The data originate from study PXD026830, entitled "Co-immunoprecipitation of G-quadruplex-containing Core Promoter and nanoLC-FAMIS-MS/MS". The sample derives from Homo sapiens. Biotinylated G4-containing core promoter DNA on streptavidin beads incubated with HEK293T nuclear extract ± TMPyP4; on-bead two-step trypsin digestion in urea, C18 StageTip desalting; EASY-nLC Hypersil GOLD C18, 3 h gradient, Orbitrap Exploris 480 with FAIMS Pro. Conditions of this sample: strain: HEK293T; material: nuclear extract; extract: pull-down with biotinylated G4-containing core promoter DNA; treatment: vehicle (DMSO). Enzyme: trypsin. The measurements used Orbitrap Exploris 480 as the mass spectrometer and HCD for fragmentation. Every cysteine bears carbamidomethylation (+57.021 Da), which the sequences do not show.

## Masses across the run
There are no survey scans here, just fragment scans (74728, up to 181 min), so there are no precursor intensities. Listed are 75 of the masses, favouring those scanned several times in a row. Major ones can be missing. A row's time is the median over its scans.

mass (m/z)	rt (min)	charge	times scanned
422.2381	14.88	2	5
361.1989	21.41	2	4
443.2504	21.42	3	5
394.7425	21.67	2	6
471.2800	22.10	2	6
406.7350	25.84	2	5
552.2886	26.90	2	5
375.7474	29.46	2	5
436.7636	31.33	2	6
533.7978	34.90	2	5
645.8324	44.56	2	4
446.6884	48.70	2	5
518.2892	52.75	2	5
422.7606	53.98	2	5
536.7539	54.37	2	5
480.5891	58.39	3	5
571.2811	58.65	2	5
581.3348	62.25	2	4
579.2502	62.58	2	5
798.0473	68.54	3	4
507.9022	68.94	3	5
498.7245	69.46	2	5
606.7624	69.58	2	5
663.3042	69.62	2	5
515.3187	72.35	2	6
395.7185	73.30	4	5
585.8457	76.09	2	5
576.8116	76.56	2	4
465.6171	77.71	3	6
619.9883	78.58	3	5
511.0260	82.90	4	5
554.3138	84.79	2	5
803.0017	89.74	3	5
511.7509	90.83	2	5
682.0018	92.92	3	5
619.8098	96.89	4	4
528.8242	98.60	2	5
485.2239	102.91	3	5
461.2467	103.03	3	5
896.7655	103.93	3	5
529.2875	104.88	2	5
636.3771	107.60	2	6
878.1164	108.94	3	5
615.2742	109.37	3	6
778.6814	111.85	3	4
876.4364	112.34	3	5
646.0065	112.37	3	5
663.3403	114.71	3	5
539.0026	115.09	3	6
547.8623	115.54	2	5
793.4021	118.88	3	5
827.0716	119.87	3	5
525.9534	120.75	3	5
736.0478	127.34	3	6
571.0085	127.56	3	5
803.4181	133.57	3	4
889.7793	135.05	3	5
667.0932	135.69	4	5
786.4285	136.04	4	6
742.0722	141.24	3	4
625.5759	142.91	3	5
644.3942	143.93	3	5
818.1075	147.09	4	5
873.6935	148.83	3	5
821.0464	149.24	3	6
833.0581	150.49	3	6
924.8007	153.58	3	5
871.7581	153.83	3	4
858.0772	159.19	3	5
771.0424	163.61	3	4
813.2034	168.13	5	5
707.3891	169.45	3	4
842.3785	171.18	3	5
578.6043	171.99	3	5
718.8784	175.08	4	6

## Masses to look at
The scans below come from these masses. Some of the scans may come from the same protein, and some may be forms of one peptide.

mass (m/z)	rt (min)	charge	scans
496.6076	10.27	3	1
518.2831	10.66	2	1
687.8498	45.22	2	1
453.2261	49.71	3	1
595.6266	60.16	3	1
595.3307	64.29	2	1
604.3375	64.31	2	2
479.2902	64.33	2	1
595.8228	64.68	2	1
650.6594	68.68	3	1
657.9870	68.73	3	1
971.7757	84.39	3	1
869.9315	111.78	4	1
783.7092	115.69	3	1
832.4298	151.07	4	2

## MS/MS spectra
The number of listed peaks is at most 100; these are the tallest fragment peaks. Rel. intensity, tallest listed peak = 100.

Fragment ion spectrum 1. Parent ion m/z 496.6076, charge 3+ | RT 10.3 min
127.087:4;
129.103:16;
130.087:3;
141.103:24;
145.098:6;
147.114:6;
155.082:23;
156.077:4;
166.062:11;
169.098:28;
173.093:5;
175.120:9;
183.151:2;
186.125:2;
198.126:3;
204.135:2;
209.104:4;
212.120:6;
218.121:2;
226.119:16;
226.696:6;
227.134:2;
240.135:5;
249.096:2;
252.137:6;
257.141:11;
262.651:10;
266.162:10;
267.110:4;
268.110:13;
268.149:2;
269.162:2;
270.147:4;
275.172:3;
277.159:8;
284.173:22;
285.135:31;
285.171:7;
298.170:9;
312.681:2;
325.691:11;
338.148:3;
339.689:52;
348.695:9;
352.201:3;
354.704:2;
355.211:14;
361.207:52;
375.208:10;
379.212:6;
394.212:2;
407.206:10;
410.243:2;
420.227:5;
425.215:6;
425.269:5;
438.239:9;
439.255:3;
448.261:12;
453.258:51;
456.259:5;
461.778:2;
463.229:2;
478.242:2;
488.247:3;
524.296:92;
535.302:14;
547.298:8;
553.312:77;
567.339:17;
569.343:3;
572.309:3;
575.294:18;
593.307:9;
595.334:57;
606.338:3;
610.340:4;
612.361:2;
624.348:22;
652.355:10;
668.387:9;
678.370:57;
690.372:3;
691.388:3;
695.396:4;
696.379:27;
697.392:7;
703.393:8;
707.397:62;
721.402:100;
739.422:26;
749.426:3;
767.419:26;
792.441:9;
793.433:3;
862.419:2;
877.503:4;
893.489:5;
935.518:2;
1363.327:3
Proposed sequence: RGAPAAATAPAPTAHK 99%
Peak identities: [(147.114, "y1"), (284.173, "y2"), (355.211, "y3"), (456.259, "y4"), (553.312, "y5"), (277.159, "y5(2+)"), (624.348, "y6"), (312.681, "y6(2+)"), (721.402, "y7"), (361.207, "y7(2+)"), (792.441, "y8"), (893.489, "y9"), (285.171, "b3"), (453.258, "b5"), (227.134, "b5(2+)"), (524.296, "b6"), (262.651, "b6(2+)"), (595.334, "b7"), (298.170, "b7(2+)"), (696.379, "b8"), (348.695, "b8(2+)"), (767.419, "b9"), (935.518, "b11"), (129.103, "y1-18"), (130.087, "y1-17"), (266.162, "y2-18"), (535.302, "y5-18"), (606.338, "y6-18"), (703.393, "y7-18"), (352.201, "y7-18(2+)"), (678.370, "b8-18"), (339.689, "b8-18(2+)"), (375.208, "b9-18(2+)"), (567.339, "a7"), (668.387, "a8"), (739.422, "a9"), (141.103, "AP-28 internal"), (145.098, "AT-28 internal"), (155.082, "AT-18 internal"), (169.098, "AP internal"), (173.093, "AT internal"), (209.104, "AH internal"), (226.119, "GAP internal"), (240.135, "APA internal"), (252.137, "TAP-18 internal"), (270.147, "TAP internal"), (407.206, "PTAH internal"), (438.239, "PAPTA internal"), (575.294, "PAPTAH internal")]

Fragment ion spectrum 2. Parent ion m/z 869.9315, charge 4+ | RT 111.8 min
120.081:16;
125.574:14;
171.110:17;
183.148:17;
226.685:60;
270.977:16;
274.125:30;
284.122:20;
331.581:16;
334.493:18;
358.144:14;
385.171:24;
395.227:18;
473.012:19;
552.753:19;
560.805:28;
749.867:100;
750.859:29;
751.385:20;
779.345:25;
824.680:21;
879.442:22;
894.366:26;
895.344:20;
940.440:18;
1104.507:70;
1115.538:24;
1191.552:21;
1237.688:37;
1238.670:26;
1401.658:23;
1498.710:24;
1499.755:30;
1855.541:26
Proposed sequence: LQALKEEPQTVPEMPGETPPLSPIDMESQER 60%; something unlisted 40%
Peak identities: [(779.345, "y6"), (894.366, "y7"), (1104.507, "y9"), (552.753, "y9(2+)"), (1191.552, "y10"), (1401.658, "y12"), (1498.710, "y13"), (749.867, "y13(2+)"), (1237.688, "b11"), (560.805, "b10-18(2+)"), (358.144, "PEM internal"), (385.171, "PGET internal")]

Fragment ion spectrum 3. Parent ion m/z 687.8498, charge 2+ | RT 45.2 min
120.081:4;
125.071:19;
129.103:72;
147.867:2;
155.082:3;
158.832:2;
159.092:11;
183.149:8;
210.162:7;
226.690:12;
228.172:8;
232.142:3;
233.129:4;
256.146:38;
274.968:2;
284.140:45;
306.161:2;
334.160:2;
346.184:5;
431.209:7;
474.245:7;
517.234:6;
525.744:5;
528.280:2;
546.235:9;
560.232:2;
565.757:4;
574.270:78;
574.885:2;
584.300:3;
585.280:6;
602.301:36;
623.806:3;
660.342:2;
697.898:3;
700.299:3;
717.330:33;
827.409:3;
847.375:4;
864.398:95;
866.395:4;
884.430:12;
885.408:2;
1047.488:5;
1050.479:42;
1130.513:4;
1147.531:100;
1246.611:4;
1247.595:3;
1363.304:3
Proposed sequence: KVPWFDQQNGR 99%
Peak identities: [(232.142, "y2"), (346.184, "y3"), (474.245, "y4"), (602.301, "y5"), (717.330, "y6"), (864.398, "y7"), (1050.479, "y8"), (525.744, "y8(2+)"), (1147.531, "y9"), (574.270, "y9(2+)"), (1246.611, "y10"), (623.806, "y10(2+)"), (228.172, "b2"), (585.280, "y5-17"), (700.299, "y6-17"), (847.375, "y7-17"), (517.234, "y8-17(2+)"), (1130.513, "y9-17"), (565.757, "y9-17(2+)"), (210.162, "b2-18"), (884.430, "b7-17"), (256.146, "PW-28 internal"), (284.140, "PW internal"), (431.209, "PWF internal"), (546.235, "PWFD internal"), (120.081, "immonium F"), (159.092, "immonium W")]

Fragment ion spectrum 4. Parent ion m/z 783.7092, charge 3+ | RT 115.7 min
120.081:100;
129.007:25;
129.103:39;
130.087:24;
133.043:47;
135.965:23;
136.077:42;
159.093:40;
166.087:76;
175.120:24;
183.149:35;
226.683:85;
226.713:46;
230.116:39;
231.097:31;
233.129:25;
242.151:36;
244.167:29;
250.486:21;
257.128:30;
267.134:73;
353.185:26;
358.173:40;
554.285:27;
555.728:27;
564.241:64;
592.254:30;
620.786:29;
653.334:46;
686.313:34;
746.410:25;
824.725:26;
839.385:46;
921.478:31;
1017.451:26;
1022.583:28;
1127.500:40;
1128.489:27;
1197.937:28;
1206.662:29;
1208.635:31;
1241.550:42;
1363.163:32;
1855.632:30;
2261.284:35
Proposed sequence: VMNHVNSGCQLMLTQQLQTF 90%
Peak identities: [(166.087, "y1"), (267.134, "y2"), (839.385, "b8"), (564.241, "b10(2+)"), (620.786, "b11(2+)"), (686.313, "b12(2+)"), (555.728, "b10-17(2+)"), (358.173, "TQQ internal"), (120.081, "immonium F"), (133.043, "immonium C(cam)")]

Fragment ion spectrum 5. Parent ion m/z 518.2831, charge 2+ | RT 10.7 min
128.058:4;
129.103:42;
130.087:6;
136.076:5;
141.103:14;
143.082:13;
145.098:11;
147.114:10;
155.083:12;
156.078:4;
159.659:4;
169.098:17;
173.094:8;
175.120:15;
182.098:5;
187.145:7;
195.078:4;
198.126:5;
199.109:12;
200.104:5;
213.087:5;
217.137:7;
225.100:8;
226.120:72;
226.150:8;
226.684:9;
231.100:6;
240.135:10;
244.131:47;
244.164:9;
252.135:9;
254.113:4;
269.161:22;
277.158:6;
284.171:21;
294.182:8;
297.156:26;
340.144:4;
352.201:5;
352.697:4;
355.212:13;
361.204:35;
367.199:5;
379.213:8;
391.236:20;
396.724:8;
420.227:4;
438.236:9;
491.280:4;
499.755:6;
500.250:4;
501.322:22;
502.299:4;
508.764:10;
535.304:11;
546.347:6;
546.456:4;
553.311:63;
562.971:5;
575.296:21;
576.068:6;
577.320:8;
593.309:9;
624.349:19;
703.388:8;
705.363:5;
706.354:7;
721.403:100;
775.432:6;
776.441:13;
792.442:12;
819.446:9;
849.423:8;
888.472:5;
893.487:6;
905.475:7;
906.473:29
Against scan 1, this peptide measures about 452.25 Da lighter. Shared peaks include that scan's y3, y5, y5(2+), y6, y7, y7(2+), y8 and y9. Shifted by that mass: scan 1's b7 to 143.082 (b2 here), b8 to 244.131 (b3 here).
Proposed sequence: AATAPAPTAHK 99%
Peak identities: [(147.114, "y1"), (284.171, "y2"), (355.212, "y3"), (553.311, "y5"), (277.158, "y5(2+)"), (624.349, "y6"), (721.403, "y7"), (361.204, "y7(2+)"), (792.442, "y8"), (396.724, "y8(2+)"), (893.487, "y9"), (143.082, "b2"), (244.131, "b3"), (129.103, "y1-18"), (130.087, "y1-17"), (535.304, "y5-18"), (703.388, "y7-18"), (352.201, "y7-18(2+)"), (226.120, "b3-18"), (297.156, "b4-18"), (141.103, "AP-28 internal"), (145.098, "AT-28 internal"), (155.083, "AT-18 internal"), (169.098, "AP internal"), (173.094, "AT internal"), (199.109, "PT internal"), (240.135, "APA internal"), (367.199, "PAPT internal"), (438.236, "PAPTA internal"), (575.296, "PAPTAH internal")]

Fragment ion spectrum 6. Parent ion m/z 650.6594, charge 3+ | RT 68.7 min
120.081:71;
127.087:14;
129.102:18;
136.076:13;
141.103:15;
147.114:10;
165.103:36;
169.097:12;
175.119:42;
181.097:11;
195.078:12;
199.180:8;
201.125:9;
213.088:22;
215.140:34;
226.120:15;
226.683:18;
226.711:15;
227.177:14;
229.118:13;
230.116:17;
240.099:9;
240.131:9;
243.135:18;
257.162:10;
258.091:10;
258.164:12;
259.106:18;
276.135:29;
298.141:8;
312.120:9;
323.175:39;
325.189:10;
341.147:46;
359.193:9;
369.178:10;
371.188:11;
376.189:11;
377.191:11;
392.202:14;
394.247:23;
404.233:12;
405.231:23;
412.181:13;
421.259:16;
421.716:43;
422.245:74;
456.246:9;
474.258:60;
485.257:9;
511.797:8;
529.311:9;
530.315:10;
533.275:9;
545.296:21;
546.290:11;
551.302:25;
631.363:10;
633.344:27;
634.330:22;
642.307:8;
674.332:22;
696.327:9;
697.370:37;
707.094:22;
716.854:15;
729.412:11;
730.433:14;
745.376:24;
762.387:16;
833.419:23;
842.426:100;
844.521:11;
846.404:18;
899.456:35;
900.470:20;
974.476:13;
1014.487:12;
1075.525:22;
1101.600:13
Proposed sequence: FQPPQVPDQAPAEAPTEK 90%
Peak identities: [(147.114, "y1"), (474.258, "y4"), (545.296, "y5"), (674.332, "y6"), (745.376, "y7"), (842.426, "y8"), (421.716, "y8(2+)"), (276.135, "b2"), (697.370, "b6"), (129.102, "y1-18"), (359.193, "y3-18"), (456.246, "y4-18"), (229.118, "y4-17(2+)"), (259.106, "b2-17"), (298.141, "PAE internal"), (323.175, "QPP internal"), (325.189, "PQV internal"), (341.147, "PDQ internal"), (369.178, "APAE internal"), (412.181, "PDQA internal"), (422.245, "PPQV internal"), (120.081, "immonium F")]

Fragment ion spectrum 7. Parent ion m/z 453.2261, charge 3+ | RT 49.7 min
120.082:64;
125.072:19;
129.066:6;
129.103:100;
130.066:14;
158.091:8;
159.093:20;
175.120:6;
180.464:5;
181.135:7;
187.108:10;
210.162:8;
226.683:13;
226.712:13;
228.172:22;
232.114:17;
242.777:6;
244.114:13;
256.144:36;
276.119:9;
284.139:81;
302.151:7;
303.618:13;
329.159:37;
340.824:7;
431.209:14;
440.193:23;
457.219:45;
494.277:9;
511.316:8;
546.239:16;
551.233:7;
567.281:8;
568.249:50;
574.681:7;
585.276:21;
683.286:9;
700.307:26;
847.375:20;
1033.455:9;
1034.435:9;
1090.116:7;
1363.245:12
Compared with scan 3, the neutral mass is about 17.03 Da lighter. Shared peaks include that scan's b2. Moved by the same mass: scan 3's y3 to 329.159, y4 to 457.219, y5 to 585.276, y6 to 700.307, y7 to 847.375.
Proposed sequence: KVPWFDQQN[Ammonia-loss]GR 70%; something unlisted 30%
Peak identities: [(175.120, "y1"), (329.159, "y3"), (457.219, "y4"), (585.276, "y5"), (700.307, "y6"), (847.375, "y7"), (1033.455, "y8"), (228.172, "b2"), (158.091, "y1-17"), (440.193, "y4-17"), (568.249, "y5-17"), (683.286, "y6-17"), (210.162, "b2-18"), (494.277, "b4-17"), (256.144, "PW-28 internal"), (284.139, "PW internal"), (431.209, "PWF internal"), (546.239, "PWFD internal"), (120.082, "immonium F"), (159.093, "immonium W")]

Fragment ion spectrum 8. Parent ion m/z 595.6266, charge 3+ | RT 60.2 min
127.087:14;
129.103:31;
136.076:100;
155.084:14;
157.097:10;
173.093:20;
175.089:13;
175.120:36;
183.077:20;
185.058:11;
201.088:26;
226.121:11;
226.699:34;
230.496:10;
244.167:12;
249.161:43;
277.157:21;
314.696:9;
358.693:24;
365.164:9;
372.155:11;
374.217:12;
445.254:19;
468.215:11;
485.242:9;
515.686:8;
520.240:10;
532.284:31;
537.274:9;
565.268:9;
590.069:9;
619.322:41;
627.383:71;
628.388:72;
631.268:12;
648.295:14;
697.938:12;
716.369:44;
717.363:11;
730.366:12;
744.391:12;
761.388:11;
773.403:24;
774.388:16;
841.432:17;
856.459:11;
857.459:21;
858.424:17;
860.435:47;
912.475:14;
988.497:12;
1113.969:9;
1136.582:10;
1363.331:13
Proposed sequence: YLNEQLYSGPSSAAQR isolated at M+1 99%
Peak identities: [(175.120, "y1"), (374.217, "y3"), (445.254, "y4"), (532.284, "y5"), (619.322, "y6"), (716.369, "y7"), (358.693, "y7(2+)"), (773.403, "y8"), (860.435, "y9"), (1136.582, "y11"), (277.157, "b2"), (520.240, "b4"), (648.295, "b5"), (761.388, "b6"), (631.268, "b5-17"), (249.161, "a2"), (127.087, "GP-28 internal"), (155.084, "GP internal"), (372.155, "NEQ internal"), (485.242, "LNEQ internal"), (136.076, "immonium Y")]

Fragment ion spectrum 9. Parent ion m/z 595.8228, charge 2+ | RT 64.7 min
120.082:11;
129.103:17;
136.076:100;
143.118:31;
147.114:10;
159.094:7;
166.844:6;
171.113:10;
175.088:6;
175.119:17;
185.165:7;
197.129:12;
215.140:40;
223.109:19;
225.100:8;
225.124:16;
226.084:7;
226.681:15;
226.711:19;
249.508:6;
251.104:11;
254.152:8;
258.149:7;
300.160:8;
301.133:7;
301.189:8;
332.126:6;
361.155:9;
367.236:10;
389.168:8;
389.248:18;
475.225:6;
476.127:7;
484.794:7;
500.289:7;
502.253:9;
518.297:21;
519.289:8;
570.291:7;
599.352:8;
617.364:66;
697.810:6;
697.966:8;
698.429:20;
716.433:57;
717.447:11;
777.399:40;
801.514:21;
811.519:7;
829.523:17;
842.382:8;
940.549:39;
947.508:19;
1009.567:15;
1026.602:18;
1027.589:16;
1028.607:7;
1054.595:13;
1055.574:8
Proposed sequence: YSQ[Ammonia-loss]LVVETIR 90%
Peak identities: [(175.119, "y1"), (389.248, "y3"), (518.297, "y4"), (617.364, "y5"), (716.433, "y6"), (829.523, "y7"), (940.549, "y8"), (1027.589, "y9"), (251.104, "b2"), (475.225, "b4"), (500.289, "y4-18"), (599.352, "y5-18"), (698.429, "y6-18"), (811.519, "y7-18"), (1009.567, "y9-18"), (223.109, "a2"), (197.129, "Q[Ammonia-loss]L-28 internal"), (215.140, "TI internal"), (225.124, "Q[Ammonia-loss]L internal"), (136.076, "immonium Y")]

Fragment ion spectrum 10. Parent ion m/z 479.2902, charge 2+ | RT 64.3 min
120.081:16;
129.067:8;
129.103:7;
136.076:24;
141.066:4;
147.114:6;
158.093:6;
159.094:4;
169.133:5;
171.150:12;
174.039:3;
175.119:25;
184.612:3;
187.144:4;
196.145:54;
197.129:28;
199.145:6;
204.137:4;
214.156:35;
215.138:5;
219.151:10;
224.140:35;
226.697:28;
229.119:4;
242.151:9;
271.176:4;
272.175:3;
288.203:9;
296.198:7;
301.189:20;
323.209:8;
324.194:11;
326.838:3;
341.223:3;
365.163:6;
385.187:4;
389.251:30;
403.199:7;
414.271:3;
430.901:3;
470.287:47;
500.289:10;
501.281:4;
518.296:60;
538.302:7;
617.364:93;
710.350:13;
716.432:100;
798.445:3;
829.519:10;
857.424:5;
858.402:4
Compared with scan 9, the neutral mass is about 233.07 Da lighter. Shared peaks include that scan's y1, y3, y4, y5, y6 and y7.
Proposed sequence: QLVVETIR 99%
Peak identities: [(175.119, "y1"), (288.203, "y2"), (389.251, "y3"), (518.296, "y4"), (617.364, "y5"), (716.432, "y6"), (829.519, "y7"), (242.151, "b2"), (341.223, "b3"), (158.093, "y1-17"), (271.176, "y2-17"), (500.289, "y4-18"), (224.140, "b2-18"), (323.209, "b3-18"), (324.194, "b3-17"), (214.156, "a2"), (470.287, "p-18(2+)"), (171.150, "VV-28 internal"), (187.144, "TI-28 internal"), (197.129, "TI-18 internal"), (199.145, "VV internal"), (215.138, "TI internal"), (229.119, "VE internal")]

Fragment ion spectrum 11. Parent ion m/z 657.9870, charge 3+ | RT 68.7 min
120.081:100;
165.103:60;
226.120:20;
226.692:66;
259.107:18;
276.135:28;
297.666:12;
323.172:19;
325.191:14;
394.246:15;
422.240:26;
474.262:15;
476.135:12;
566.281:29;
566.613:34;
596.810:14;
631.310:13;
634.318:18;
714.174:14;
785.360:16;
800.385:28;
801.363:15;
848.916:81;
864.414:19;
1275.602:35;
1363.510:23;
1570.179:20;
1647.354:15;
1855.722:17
Proposed sequence: FQPPQVPDQAPAEAPTEK + a sodium ion in place of a proton (+21.982 Da) (site open) 40%; something unlisted 60%
Peak identities: [(474.262, "y4"), (864.414, "y8"), (1275.602, "y12"), (800.385, "y15(2+)"), (848.916, "y16(2+)"), (566.281, "y16(3+)"), (276.135, "b2"), (259.107, "b2-17"), (226.120, "QP internal"), (323.172, "QPP internal"), (325.191, "PQV internal"), (422.240, "PPQV internal"), (120.081, "immonium F"), (566.613, "y16(3+) isotope")]

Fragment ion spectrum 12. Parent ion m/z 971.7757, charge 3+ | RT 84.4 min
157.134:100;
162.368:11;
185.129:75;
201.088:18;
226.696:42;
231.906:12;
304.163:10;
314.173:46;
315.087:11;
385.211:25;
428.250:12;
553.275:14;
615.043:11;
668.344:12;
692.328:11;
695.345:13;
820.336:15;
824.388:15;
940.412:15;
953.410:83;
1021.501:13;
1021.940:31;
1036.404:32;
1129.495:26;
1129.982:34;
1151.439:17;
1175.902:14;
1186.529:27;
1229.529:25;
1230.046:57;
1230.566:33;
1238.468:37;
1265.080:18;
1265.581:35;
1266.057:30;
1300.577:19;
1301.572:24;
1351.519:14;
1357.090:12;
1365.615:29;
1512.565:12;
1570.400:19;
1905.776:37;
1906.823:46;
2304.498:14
Proposed sequence: ALEAASLSQHPPSLCISDSEEEEEER 99%
Peak identities: [(304.163, "y2"), (820.336, "y6"), (1036.404, "y8"), (1151.439, "y9"), (1238.468, "y10"), (953.410, "y16(2+)"), (1021.940, "y17(2+)"), (1129.495, "y19(2+)"), (1229.529, "y21(2+)"), (1300.577, "y23(2+)"), (185.129, "b2"), (314.173, "b3"), (385.211, "b4"), (157.134, "a2"), (201.088, "EA internal"), (668.344, "PPSLCI internal")]

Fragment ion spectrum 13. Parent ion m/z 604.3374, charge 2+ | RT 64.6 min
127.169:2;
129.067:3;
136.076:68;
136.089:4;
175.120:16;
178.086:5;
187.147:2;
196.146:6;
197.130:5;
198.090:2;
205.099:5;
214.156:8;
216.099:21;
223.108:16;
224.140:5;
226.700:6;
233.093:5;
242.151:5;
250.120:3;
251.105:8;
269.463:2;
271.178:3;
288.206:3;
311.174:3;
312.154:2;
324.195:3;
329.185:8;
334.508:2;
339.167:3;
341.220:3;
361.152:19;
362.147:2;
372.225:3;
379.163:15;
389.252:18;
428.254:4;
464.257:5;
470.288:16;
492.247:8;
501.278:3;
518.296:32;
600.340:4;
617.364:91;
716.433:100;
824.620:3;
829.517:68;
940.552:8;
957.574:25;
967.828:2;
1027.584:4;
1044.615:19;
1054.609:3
Compared with scan 9, the neutral mass is about 17.03 Da heavier. Shared peaks include scan 9's b2, y1, y3, y4, y5, y6 and y7. Moved by the same mass: that scan's b4 to 492.247, y8 to 957.574, y9 to 1044.615.
Proposed sequence: YSQLVVETIR 99%
Peak identities: [(175.120, "y1"), (288.206, "y2"), (389.252, "y3"), (518.296, "y4"), (617.364, "y5"), (716.433, "y6"), (829.517, "y7"), (957.574, "y8"), (1044.615, "y9"), (251.105, "b2"), (379.163, "b3"), (492.247, "b4"), (271.178, "y2-17"), (372.225, "y3-17"), (600.340, "y5-17"), (940.552, "y8-17"), (470.288, "y8-18(2+)"), (1027.584, "y9-17"), (233.093, "b2-18"), (361.152, "b3-18"), (223.108, "a2"), (198.090, "SQ-18 internal"), (214.156, "QL-28 internal"), (216.099, "SQ internal"), (242.151, "QL internal"), (311.174, "SQL-18 internal"), (329.185, "SQL internal"), (341.220, "QLV internal"), (428.254, "SQLV internal"), (136.076, "immonium Y")]

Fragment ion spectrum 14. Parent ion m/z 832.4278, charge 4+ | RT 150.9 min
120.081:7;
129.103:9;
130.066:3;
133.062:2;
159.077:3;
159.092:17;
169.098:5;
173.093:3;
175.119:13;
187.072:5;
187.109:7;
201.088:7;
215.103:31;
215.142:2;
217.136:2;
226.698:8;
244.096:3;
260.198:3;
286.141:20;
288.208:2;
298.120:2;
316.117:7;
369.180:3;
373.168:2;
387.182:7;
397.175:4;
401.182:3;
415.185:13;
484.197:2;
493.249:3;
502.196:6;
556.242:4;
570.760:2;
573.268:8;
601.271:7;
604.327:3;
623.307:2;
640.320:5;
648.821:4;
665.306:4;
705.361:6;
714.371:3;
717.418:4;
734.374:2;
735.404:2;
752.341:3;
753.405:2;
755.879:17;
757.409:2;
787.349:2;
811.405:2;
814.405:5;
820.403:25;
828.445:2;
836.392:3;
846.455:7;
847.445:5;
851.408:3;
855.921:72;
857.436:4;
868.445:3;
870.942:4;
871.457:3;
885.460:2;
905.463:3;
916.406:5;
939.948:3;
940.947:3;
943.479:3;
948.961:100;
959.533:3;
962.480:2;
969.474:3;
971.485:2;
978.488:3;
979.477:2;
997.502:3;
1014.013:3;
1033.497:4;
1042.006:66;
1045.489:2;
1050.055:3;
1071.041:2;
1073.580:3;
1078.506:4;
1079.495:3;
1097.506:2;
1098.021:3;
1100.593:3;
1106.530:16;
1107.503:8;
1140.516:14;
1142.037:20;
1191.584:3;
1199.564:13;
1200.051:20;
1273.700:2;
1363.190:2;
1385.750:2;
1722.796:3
Proposed sequence: QHNIFLDQMTIDEDKLIAQNLELNETIK 90%
Peak identities: [(260.198, "y2"), (604.327, "y5"), (717.418, "y6"), (846.455, "y7"), (959.533, "y8"), (1073.580, "y9"), (1385.750, "y12"), (1050.055, "y18(2+)"), (1100.593, "y19(2+)"), (493.249, "b4"), (640.320, "b5"), (753.405, "b6"), (868.445, "b7"), (971.485, "b16(2+)"), (129.103, "y1-18"), (828.445, "y7-18"), (735.404, "b6-18"), (851.408, "b7-17"), (978.488, "b8-18"), (979.477, "b8-17"), (962.480, "b16-18(2+)"), (120.081, "immonium F")]
Likely also present: VDAEWWAETLRPYQSPFMDR, charge 3, m/z 833.06; its peaks: y1 175.119, b2 215.103, b3 286.141, b4 415.185, y5 665.306, y6 752.341, y9 1140.516

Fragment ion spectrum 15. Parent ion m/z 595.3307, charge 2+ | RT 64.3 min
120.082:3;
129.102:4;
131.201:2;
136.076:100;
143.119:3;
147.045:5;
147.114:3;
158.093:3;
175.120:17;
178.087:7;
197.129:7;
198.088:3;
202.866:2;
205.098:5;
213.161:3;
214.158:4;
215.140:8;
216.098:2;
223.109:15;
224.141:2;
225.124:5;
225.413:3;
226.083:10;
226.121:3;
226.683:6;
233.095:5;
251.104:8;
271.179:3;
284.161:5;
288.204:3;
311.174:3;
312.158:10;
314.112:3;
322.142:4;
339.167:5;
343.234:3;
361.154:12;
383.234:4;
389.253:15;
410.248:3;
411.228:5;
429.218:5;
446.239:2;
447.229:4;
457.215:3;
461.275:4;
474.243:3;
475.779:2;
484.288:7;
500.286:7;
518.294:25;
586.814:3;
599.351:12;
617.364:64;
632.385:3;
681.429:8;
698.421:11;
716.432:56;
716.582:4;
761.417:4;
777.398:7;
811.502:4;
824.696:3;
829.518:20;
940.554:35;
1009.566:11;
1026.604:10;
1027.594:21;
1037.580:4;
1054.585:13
Compared with scan 13, the neutral mass is about 18.01 Da lighter. Recurring here: that scan's y1, y2, y3, y4, y5, y6 and y7. Shifted by that mass: that scan's b2 to 233.095, b3 to 361.154, b4 to 474.243, y9 to 1026.604.
Proposed sequence: YS[Dehydrated]QLVVETIR 85%; something unlisted 15%
Peak identities: [(175.120, "y1"), (288.204, "y2"), (389.253, "y3"), (518.294, "y4"), (617.364, "y5"), (716.432, "y6"), (829.518, "y7"), (1026.604, "y9"), (233.095, "b2"), (361.154, "b3"), (474.243, "b4"), (158.093, "y1-17"), (271.179, "y2-17"), (500.286, "y4-18"), (599.351, "y5-18"), (698.421, "y6-18"), (811.502, "y7-18"), (940.554, "y8-17"), (1009.566, "y9-17"), (457.215, "b4-17"), (205.098, "a2"), (446.239, "a4"), (586.814, "p-17(2+)"), (197.129, "TI-18 internal"), (198.088, "S[Dehydrated]Q internal"), (213.161, "LV internal"), (215.140, "TI internal"), (311.174, "S[Dehydrated]QL internal"), (136.076, "immonium Y")]

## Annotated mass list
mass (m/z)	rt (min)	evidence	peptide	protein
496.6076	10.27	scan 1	RGAPAAATAPAPTAHK	H1-10
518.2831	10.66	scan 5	AATAPAPTAHK	H1-10
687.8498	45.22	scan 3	KVPWFDQQNGR	H1-10
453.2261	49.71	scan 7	KVPWFDQQN[Ammonia-loss]GR (uncertain)	H1-10, if the peptide is right
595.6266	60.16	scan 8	YLNEQLYSGPSSAAQR isolated at M+1	RRP8
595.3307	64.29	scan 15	YS[Dehydrated]QLVVETIR	H1-10
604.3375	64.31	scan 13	YSQLVVETIR	H1-10
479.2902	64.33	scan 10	QLVVETIR	H1-10
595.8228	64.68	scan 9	YSQ[Ammonia-loss]LVVETIR	H1-10
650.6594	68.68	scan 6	FQPPQVPDQAPAEAPTEK	RRP8
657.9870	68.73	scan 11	FQPPQVPDQAPAEAPTEK plus a sodium ion in place of a proton (+21.982 Da), site not determined (only a guess)	RRP8, if the peptide is right
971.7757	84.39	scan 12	ALEAASLSQHPPSLCISDSEEEEEER	RRP8
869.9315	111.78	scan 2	LQALKEEPQTVPEMPGETPPLSPIDMESQER (uncertain)	JUN, if the peptide is right
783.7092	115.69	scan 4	VMNHVNSGCQLMLTQQLQTF	JUN
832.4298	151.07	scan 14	QHNIFLDQMTIDEDKLIAQNLELNETIK	KIF11

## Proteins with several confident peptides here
- Scans 1, 3, 5, 9, 10, 13 and 15: 5 peptides of Histone H1.10 (H1-10, Q92522). These scans cover residues 48-57, 76-86 and 128-143 of its 213 residues. Scan 7 may belong here too.
- Scans 6, 8 and 12: 3 peptides of Ribosomal RNA-processing protein 8 (RRP8, O43159). These scans cover residues 46-71, 202-219 and 253-268 of its 456 residues. Scan 11 may belong here too.